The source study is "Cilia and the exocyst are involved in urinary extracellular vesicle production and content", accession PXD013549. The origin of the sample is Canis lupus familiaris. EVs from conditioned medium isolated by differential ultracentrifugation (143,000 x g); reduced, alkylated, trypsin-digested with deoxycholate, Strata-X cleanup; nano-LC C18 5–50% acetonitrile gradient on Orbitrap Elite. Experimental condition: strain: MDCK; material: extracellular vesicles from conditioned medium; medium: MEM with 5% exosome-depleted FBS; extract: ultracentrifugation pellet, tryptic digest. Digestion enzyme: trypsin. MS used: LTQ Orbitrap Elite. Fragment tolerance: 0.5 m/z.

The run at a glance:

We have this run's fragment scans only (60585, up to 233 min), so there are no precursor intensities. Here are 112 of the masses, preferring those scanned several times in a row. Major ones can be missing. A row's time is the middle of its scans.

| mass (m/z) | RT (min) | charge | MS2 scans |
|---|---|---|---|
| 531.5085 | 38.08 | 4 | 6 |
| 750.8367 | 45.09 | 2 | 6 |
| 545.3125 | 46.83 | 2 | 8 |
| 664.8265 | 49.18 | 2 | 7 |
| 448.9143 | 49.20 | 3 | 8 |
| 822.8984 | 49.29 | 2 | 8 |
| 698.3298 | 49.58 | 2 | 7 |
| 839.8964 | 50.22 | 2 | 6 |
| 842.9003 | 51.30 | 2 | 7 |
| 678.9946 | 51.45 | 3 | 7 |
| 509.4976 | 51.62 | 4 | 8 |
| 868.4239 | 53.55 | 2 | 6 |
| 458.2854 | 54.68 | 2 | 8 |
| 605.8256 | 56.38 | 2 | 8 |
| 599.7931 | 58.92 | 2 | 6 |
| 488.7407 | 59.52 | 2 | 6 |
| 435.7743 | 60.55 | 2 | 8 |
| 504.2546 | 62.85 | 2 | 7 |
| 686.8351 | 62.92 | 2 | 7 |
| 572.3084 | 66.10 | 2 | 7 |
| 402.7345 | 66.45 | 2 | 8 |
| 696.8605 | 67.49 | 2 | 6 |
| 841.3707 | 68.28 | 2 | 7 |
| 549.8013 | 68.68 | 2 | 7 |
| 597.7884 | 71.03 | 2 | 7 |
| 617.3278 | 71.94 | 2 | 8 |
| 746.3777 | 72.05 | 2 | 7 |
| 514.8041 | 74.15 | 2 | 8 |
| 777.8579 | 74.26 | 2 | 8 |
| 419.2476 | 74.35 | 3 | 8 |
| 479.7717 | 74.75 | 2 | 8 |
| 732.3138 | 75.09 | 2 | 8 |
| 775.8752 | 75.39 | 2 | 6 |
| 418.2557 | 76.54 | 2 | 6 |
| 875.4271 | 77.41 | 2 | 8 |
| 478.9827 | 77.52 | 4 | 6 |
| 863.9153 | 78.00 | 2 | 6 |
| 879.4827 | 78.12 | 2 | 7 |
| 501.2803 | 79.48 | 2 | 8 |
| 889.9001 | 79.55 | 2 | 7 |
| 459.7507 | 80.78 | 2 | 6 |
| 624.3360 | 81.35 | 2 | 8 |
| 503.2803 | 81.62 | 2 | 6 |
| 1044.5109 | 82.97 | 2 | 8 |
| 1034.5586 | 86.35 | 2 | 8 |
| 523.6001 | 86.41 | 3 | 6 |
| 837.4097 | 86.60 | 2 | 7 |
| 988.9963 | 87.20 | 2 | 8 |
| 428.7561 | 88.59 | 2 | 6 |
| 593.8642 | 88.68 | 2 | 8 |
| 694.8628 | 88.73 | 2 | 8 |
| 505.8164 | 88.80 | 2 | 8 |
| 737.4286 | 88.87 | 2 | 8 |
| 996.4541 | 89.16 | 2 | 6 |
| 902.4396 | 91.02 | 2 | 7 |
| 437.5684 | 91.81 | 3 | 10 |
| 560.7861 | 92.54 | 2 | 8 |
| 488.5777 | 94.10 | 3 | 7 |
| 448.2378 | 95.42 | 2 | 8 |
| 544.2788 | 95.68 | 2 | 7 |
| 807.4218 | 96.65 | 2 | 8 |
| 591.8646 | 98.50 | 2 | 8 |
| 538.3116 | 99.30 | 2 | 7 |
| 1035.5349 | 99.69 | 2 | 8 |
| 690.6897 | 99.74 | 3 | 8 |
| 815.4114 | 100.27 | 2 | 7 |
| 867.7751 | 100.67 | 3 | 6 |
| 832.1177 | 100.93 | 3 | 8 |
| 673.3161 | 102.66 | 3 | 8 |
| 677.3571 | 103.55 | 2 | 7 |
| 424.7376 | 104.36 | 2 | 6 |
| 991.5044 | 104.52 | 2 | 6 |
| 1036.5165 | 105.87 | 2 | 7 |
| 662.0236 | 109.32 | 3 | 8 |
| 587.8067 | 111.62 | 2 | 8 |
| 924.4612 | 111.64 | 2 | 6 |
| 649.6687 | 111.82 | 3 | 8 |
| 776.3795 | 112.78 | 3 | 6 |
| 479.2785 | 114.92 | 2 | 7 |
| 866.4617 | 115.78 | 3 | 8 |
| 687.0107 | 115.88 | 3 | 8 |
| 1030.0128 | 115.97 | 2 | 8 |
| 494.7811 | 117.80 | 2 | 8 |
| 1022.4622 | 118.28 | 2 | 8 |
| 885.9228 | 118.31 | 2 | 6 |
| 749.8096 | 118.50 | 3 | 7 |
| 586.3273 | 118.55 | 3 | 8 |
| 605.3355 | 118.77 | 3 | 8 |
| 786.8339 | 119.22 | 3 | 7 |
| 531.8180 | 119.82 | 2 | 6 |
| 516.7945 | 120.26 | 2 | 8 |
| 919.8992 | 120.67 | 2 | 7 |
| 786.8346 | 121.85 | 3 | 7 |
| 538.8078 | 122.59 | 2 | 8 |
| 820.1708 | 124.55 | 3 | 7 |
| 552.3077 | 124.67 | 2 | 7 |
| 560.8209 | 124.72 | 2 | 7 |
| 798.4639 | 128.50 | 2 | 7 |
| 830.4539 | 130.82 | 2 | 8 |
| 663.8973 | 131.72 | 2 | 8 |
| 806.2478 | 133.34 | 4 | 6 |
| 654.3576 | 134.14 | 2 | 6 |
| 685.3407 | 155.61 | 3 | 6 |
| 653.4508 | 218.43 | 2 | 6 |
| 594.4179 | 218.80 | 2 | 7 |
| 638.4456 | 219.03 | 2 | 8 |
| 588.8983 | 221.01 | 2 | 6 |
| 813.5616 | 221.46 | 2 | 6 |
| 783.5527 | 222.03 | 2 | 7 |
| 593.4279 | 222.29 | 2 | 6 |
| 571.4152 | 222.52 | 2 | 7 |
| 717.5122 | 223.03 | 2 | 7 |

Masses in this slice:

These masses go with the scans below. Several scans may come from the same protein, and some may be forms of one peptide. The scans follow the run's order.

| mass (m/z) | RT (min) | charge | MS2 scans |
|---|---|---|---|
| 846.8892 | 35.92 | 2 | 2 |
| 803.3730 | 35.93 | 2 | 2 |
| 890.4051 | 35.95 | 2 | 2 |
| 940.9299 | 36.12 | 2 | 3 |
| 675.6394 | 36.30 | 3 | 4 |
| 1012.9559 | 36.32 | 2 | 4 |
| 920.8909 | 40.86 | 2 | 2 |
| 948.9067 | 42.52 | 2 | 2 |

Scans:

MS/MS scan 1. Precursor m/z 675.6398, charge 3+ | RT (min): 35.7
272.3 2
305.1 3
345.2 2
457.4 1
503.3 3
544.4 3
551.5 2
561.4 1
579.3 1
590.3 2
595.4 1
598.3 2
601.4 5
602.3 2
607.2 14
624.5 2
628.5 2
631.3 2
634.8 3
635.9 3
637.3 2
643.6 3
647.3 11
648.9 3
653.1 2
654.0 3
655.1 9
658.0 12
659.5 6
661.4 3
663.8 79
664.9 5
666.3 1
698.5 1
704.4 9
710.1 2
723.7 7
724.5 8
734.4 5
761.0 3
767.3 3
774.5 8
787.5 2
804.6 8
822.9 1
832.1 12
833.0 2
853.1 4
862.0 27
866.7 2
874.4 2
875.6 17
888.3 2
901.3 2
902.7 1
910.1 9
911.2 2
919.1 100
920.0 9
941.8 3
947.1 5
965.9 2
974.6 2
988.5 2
Fragment annotation: nothing assigned
Peptide: no confident match

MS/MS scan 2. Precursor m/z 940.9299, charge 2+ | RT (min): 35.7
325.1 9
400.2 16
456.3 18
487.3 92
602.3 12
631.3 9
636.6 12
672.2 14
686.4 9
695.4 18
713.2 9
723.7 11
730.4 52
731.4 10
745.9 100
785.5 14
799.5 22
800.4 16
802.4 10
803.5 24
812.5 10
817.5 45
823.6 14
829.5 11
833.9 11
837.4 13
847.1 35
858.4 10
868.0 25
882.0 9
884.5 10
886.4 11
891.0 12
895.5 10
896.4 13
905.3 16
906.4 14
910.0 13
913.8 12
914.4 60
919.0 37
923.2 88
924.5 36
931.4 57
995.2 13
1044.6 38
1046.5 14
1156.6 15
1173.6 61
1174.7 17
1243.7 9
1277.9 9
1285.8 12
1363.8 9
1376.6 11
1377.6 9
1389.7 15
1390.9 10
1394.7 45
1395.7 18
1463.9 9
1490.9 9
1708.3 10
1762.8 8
Fragment annotation:
y3 400.2
y4 487.3
y5 602.3
y12 2+ 695.4
y6 730.4
y6 M+1 731.4
y13 2+ 745.9
y7-H2O 799.5
y14 2+ 803.5
y7 817.5
b8 837.4
y15 2+ 847.1
b16 2+ 868.0
y8-NH3 914.4
y8 931.4
y9 1044.6
b10-H2O 1046.5
y10-NH3 1156.6
y10 1173.6
y10 M+1 1174.7
b13-H2O 1376.6
y12 1389.7
y12 M+1 1390.9
b13 1394.7
b13 M+1 1395.7
y13 1490.9
y16-NH3 1762.8
Peptide: TSSDTSEELNSQDSPRK
Confidence: 99%

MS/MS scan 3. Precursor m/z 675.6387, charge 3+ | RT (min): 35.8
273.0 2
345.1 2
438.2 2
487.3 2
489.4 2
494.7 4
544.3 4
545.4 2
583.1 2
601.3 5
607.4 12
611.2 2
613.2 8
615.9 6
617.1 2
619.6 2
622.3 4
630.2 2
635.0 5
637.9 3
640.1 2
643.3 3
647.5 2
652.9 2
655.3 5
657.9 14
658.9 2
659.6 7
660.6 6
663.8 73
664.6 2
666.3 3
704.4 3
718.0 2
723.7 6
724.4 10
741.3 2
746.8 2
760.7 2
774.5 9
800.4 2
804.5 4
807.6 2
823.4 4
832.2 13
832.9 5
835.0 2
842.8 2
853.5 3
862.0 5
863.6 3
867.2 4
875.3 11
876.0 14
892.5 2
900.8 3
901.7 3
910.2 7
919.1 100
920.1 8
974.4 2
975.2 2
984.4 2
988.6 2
Fragment annotation:
b4-H2O 345.1
y10 2+ 615.9
b7 666.3
y13 2+ 774.5
y14 2+ 832.2
b16 2+ 862.0
y15 2+ 875.3
y16 2+ 919.1
Peptide: STSSDTSEELNSQD[+57.0215]SPRK
Confidence: 35%
Alternative assignments: STSSDTSEELNSQDSPRK[+57.0215] [25%]; none of these [40%]

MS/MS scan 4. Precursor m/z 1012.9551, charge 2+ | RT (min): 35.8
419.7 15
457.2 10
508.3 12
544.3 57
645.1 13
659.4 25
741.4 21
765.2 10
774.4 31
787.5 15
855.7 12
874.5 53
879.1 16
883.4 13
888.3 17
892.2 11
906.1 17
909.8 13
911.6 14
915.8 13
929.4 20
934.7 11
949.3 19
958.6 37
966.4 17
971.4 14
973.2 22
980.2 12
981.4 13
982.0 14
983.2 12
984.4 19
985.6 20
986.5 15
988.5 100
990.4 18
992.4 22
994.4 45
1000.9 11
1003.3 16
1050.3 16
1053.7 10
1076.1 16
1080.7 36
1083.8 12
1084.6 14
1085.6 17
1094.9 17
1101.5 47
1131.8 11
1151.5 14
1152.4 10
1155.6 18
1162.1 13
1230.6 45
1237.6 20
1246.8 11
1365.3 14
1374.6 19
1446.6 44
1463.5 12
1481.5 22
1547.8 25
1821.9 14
Fragment annotation: nothing assigned
Peptide: unidentified

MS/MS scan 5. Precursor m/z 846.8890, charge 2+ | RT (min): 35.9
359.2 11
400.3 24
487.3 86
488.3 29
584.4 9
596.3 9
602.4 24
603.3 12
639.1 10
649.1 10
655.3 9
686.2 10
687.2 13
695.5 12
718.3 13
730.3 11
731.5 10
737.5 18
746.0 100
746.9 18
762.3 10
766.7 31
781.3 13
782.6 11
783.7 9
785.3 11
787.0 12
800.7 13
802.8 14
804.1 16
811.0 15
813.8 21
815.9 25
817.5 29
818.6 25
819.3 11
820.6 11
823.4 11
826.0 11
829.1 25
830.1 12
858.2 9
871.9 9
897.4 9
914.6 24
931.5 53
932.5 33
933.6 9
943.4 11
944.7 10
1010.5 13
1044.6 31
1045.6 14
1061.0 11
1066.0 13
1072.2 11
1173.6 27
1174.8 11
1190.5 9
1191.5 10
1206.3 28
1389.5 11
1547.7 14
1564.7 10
Compared with scan 2, this peptide measures about 188.08 Da lighter. Shared peaks include that scan's y5, y6, y7, y8, y9, y10, y12 2+ and y13 2+. Shifted by that mass: scan 2's b8 to 649.1 (b6 here).
Fragment annotation:
y3 400.3
y4 487.3
y4 M+1 488.3
y5-H2O 584.4
y5 602.4
y5 M+1 603.3
b6 649.1
y12 2+ 695.5
y6 730.3
y13 2+ 746.0
b7 762.3
y7 817.5
y8 931.5
y8 M+1 932.5
y9 1044.6
y9 M+1 1045.6
y10 1173.6
y10 M+1 1174.8
Peptide: SDTSEELNSQDSPRK
Confidence: 99%

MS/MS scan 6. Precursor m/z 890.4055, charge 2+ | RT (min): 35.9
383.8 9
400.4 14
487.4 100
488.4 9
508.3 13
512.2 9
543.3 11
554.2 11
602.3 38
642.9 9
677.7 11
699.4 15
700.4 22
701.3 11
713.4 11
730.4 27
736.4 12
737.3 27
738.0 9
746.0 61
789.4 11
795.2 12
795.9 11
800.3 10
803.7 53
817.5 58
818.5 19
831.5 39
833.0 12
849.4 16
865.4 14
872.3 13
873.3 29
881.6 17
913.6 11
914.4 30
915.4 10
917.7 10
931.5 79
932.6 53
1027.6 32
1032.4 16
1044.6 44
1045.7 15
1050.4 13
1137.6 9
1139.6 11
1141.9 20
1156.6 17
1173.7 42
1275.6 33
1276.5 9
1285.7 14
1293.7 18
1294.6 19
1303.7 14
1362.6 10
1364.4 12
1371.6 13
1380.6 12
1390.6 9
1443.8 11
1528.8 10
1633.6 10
Relative to scan 5, the neutral mass is about 87.03 Da heavier. The peaks in common include scan 5's y4, y5, y6, y7, y8, y9, y10 and y13 2+. Shifted by that mass: that scan's b6 to 736.4 (b7 here), b7 to 849.4 (b8 here).
Fragment annotation:
y3 400.4
y4 487.4
y4 M+1 488.4
y5 602.3
y6-NH3 713.4
y6 730.4
b7 736.4
y13 2+ 746.0
y14 2+ 803.7
y7 817.5
y7 M+1 818.5
b8-H2O 831.5
b8 849.4
precursor-H2O 2+ 881.6
y8-H2O 913.6
y8 931.5
y8 M+1 932.6
b10-H2O 1032.4
y9 1044.6
y9 M+1 1045.7
b10 1050.4
y10-NH3 1156.6
y10 1173.7
b12-H2O 1275.6
b12-H2O M+1 1276.5
y11-NH3 1285.7
b12 1293.7
b13-H2O 1362.6
y12-H2O 1371.6
b13 1380.6
b15 1633.6
Peptide: SSDTSEELNSQDSPRK
Confidence: 99%

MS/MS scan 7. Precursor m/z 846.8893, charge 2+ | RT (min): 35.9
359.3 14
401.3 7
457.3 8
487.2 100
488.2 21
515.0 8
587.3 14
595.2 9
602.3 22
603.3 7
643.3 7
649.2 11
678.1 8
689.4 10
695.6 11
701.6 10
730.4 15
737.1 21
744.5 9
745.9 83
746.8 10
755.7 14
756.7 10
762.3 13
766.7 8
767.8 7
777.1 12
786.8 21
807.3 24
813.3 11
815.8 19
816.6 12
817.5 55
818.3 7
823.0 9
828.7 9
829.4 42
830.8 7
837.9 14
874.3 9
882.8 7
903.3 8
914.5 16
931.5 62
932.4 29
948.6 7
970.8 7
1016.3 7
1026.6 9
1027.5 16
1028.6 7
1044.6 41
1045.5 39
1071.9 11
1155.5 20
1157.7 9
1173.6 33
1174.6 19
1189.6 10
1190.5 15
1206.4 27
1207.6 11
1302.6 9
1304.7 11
Same precursor as scan 5 and at about the same time. The peaks in common include that scan's y5, y6, y7, y8, y9, y10, y12 2+ and y13 2+.
Fragment annotation:
y8-H2O 2+ 457.3
y4 487.2
y4 M+1 488.2
y10 2+ 587.3
y5 602.3
y5 M+1 603.3
b6 649.2
y12 2+ 695.6
y6 730.4
y13 2+ 745.9
b7 762.3
y7 817.5
y7 M+1 818.3
precursor-H2O 2+ 837.9
y8-NH3 914.5
y8 931.5
y8 M+1 932.4
y9-H2O 1026.6
y9-NH3 1027.5
y9-NH3 M+1 1028.6
y9 1044.6
y10-H2O 1155.5
y10 1173.6
y10 M+1 1174.6
b11 1206.4
y11 1302.6
Peptide: SDTSEELNSQDSPRK
Confidence: 99%

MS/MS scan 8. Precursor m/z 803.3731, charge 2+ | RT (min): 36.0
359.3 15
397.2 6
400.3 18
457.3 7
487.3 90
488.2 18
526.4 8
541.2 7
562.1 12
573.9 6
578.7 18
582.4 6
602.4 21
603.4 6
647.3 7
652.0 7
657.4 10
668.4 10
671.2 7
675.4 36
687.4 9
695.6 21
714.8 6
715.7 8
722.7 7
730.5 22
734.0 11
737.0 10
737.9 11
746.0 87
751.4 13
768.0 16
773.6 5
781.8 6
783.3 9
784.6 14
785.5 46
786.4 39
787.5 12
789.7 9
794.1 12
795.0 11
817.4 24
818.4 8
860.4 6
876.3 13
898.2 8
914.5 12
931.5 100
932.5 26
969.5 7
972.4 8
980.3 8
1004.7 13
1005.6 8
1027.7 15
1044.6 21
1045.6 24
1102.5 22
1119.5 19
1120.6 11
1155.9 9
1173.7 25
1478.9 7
Compared with scan 5, this peptide measures about 87.03 Da lighter. Shared peaks include that scan's y5, y6, y7, y8, y9, y10, y12 2+ and y13 2+. Moved by the same mass: that scan's b7 to 675.4 (b6 here).
Fragment annotation:
y3 400.3
y8-H2O 2+ 457.3
y4 487.3
y4 M+1 488.2
y5 602.4
y5 M+1 603.4
a6 647.3
y11 2+ 652.0
b6-H2O 657.4
b6 675.4
y12 2+ 695.6
y6 730.5
y13 2+ 746.0
y7 817.4
y7 M+1 818.4
y8-NH3 914.5
y8 931.5
y8 M+1 932.5
y9-NH3 1027.7
y9 1044.6
b10-NH3 1102.5
b10 1119.5
b10 M+1 1120.6
y10 1173.7
Peptide: DTSEELNSQDSPRK
Confidence: 99%

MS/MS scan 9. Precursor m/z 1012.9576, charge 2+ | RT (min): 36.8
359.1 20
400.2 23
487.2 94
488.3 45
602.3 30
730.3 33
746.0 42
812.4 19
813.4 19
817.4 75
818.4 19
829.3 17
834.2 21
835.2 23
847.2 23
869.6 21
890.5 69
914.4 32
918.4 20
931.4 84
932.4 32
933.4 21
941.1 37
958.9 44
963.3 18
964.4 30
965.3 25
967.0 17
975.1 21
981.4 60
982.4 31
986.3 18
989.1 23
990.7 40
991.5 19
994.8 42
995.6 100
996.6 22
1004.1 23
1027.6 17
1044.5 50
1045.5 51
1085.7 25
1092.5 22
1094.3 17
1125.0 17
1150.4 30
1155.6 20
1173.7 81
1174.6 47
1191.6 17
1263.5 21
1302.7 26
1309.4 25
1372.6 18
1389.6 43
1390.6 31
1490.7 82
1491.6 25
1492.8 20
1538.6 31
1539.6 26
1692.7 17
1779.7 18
Relative to scan 2, the neutral mass is about 144.06 Da heavier. The peaks in common include scan 2's y7, y8, y9, y10, y12, y13, y13 2+ and y15 2+. Shifted by that mass: that scan's b8 to 981.4 (b9 here), b13 to 1538.6 (b14 here).
Fragment annotation:
y3 400.2
y4 487.2
y5 602.3
y6 730.3
y13 2+ 746.0
y7 817.4
y7 M+1 818.4
b8-H2O 834.2
y15 2+ 847.2
y16 2+ 890.5
y8-NH3 914.4
y8 931.4
y8 M+1 932.4
y17 2+ 941.1
b9-H2O 963.3
b9 981.4
b9 M+1 982.4
precursor-H2O 2+ 1004.1
y9-NH3 1027.6
y9 1044.5
b10 1094.3
y10-H2O 1155.6
y10 1173.7
y10 M+1 1174.6
y11 1302.7
y12-NH3 1372.6
y12 1389.6
y12 M+1 1390.6
y13 1490.7
y13 M+1 1491.6
b14 1538.6
b14 M+1 1539.6
y15 1692.7
y16 1779.7
Peptide: [+57.0215]-STSSDTSEELNSQDSPRK
Confidence: 75%
Alternative assignments: none of these [25%]

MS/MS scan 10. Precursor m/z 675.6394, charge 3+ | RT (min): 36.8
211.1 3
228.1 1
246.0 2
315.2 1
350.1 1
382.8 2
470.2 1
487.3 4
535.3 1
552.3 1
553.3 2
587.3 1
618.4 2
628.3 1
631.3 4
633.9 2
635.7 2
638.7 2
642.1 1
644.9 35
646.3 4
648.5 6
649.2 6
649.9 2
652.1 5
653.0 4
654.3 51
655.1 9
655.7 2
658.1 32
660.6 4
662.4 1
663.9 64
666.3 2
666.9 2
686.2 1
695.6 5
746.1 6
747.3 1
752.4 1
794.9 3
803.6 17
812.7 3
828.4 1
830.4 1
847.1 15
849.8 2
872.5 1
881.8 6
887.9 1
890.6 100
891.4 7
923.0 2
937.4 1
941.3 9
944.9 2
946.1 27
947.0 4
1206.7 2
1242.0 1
Relative to scan 2, the neutral mass is about 144.05 Da heavier. Shared peaks include that scan's y4, y12 2+, y13 2+, y14 2+ and y15 2+.
Fragment annotation:
y4 487.3
b12 2+ 648.5
y11 2+ 652.1
y12 2+ 695.6
y13 2+ 746.1
y14 2+ 803.6
y15 2+ 847.1
y16 2+ 890.6
y17 2+ 941.3
Peptide: [+57.0215]-STSSDTSEELNSQDSPRK
Confidence: 85%
Alternative assignments: none of these [15%]

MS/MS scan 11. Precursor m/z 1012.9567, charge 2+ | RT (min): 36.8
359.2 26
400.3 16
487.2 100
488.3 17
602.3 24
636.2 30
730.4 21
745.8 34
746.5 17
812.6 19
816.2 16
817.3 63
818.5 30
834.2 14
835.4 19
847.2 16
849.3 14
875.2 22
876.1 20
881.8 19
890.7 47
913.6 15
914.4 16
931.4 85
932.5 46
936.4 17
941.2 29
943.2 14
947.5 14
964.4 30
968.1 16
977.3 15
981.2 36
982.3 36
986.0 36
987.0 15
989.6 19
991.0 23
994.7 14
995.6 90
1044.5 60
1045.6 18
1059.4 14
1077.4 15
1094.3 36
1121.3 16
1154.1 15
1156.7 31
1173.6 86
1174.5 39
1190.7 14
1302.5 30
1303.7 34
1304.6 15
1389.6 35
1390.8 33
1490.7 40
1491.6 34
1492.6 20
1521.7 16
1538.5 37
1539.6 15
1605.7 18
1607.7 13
Same neutral mass as scan 10, in a different charge state and at about the same time. Recurring here: that scan's y4, y13 2+ and y16 2+.
Fragment annotation:
y3 400.3
y4 487.2
y4 M+1 488.3
y5 602.3
b6 636.2
y6 730.4
y13 2+ 745.8
y7 817.3
y7 M+1 818.5
b8-H2O 834.2
y16 2+ 890.7
y8-NH3 914.4
y8 931.4
y8 M+1 932.5
b9 981.2
y9 1044.5
y9 M+1 1045.6
b10 1094.3
y10 1173.6
y10 M+1 1174.5
y11 1302.5
y12 1389.6
y12 M+1 1390.8
y13 1490.7
y13 M+1 1491.6
b14 1538.5
b14 M+1 1539.6
y14 1605.7
Peptide: [+57.0215]-STSSDTSEELNSQDSPRK
Confidence: 85%
Alternative assignments: none of these [15%]

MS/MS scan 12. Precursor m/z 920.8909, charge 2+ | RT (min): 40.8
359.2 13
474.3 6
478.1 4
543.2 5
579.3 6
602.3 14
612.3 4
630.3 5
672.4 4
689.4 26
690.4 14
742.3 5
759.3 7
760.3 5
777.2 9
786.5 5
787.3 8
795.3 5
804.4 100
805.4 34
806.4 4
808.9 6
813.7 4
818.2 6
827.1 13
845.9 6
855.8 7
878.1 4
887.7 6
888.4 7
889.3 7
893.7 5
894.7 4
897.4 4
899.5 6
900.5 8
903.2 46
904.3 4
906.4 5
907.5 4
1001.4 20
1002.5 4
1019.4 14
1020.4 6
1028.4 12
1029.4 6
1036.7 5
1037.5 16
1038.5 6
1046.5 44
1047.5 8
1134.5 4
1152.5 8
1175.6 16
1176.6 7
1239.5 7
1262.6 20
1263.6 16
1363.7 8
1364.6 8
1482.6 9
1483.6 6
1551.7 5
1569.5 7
Fragment annotation:
y3 359.2
y4 474.3
b5 478.1
b6 579.3
y5 602.3
y6-NH3 672.4
y6 689.4
y6 M+1 690.4
b8-H2O 777.2
y7-NH3 787.3
b8 795.3
y7 804.4
y7 M+1 805.4
y15 2+ 827.1
y8-H2O 899.5
y8-NH3 900.5
b9-H2O 906.4
b10-H2O 1019.4
b10-H2O M+1 1020.4
y9-H2O 1028.4
b10 1037.5
b10 M+1 1038.5
y9 1046.5
y9 M+1 1047.5
b11-H2O 1134.5
b11 1152.5
y10 1175.6
y10 M+1 1176.6
b12 1239.5
y11 1262.6
y11 M+1 1263.6
y12 1363.7
b14 1482.6
b14 M+1 1483.6
b15-H2O 1551.7
b15 1569.5
Peptide: STSSDTSEELN[+0.9840]SQDSPR
Confidence: 98%

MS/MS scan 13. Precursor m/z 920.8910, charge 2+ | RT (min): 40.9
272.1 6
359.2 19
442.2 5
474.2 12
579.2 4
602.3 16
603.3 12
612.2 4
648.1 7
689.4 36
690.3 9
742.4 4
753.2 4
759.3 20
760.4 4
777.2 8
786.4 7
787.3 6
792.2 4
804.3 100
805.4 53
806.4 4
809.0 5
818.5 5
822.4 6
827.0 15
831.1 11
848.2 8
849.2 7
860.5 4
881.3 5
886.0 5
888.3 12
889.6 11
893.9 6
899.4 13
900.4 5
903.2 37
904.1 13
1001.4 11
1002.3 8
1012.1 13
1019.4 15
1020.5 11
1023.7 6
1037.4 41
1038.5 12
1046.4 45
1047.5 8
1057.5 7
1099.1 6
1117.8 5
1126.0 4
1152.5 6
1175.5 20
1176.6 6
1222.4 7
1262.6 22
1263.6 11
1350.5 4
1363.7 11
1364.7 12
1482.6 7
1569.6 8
The same precursor as scan 12 and at about the same time. Recurring here: that scan's y5, y6, y7, y9, y10, y11, y12 and y15 2+.
Fragment annotation:
y2 272.1
y3 359.2
y4 474.2
b6 579.2
y5 602.3
b7-H2O 648.1
y6 689.4
y6 M+1 690.3
b8-H2O 777.2
y7-H2O 786.4
y7 804.3
y7 M+1 805.4
y15 2+ 827.0
y8-H2O 899.4
b10-H2O 1019.4
b10-H2O M+1 1020.5
b10 1037.4
b10 M+1 1038.5
y9 1046.4
y9 M+1 1047.5
b11 1152.5
y10 1175.5
y10 M+1 1176.6
b12-NH3 1222.4
y11 1262.6
y11 M+1 1263.6
b13-NH3 1350.5
y12 1363.7
b14 1482.6
b15 1569.6
Peptide: STSSDTSEELN[+0.9840]SQDSPR
Confidence: 98%

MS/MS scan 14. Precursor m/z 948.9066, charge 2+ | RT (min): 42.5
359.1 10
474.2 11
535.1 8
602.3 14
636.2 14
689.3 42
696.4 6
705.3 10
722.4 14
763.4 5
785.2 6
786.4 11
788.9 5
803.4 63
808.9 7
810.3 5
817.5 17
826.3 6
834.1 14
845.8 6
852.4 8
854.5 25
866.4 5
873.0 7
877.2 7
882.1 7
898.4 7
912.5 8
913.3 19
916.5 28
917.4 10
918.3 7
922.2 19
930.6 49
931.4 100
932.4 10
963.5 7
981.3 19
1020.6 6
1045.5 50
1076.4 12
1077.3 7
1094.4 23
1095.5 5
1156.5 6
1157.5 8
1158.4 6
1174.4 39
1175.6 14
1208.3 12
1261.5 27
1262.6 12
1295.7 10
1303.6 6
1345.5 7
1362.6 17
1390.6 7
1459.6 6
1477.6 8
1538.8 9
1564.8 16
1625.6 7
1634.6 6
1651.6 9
Relative to scan 13, this peptide measures about 56.03 Da heavier. The peaks in common include that scan's y3, y4, y5 and y6. Moved by the same mass: that scan's b11 to 1208.3, b15 to 1625.6.
Fragment annotation:
y3 359.1
y4 474.2
b5 535.1
y5 602.3
b6 636.2
y6 689.3
b7-H2O 705.3
y7-NH3 786.4
y7 803.4
y15-H2O 2+ 817.5
y15 2+ 826.3
b8 852.4
y8-H2O 898.4
y8 916.5
y8 M+1 917.4
b9-H2O 963.5
b9 981.3
y9 1045.5
b10-H2O 1076.4
b10-H2O M+1 1077.3
b10 1094.4
b10 M+1 1095.5
y10-H2O 1156.5
y10-NH3 1157.5
y10-NH3 M+1 1158.4
y10 1174.4
b11 1208.3
y11 1261.5
y11 M+1 1262.6
y12-NH3 1345.5
y12 1362.6
y13-H2O 1459.6
y13 1477.6
y14 1564.8
b15 1625.6
y15-NH3 1634.6
y15 1651.6
Peptide: [+57.0215]-STSSDTSEELNSQDSPR
Confidence: 80%
Alternative assignments: none of these [20%]

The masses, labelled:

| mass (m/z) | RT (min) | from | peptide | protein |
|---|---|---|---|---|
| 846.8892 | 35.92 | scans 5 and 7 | SDTSEELNSQDSPRK | NHERF1 |
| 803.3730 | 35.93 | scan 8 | DTSEELNSQDSPRK | NHERF1 |
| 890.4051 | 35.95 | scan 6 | SSDTSEELNSQDSPRK | NHERF1 |
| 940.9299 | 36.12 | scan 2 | TSSDTSEELNSQDSPRK | NHERF1 |
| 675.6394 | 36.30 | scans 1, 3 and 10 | [+57.0215]-STSSDTSEELNSQDSPRK | NHERF1 |
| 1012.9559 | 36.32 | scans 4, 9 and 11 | [+57.0215]-STSSDTSEELNSQDSPRK | NHERF1 |
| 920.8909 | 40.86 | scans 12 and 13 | STSSDTSEELN[+0.9840]SQDSPR | NHERF1 |
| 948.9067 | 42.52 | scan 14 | [+57.0215]-STSSDTSEELNSQDSPR (uncertain) | NHERF1, if the peptide is right |

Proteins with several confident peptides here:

- Scans 2, 5, 6, 7, 8, 10, 11, 12 and 13: 6 peptides of Na(+)/H(+) exchange regulatory cofactor NHE-RF (NHERF1, A0A8P0SA85). These scans cover residues 295-312 of its 366 residues. Scans 3, 9 and 14 may belong here too.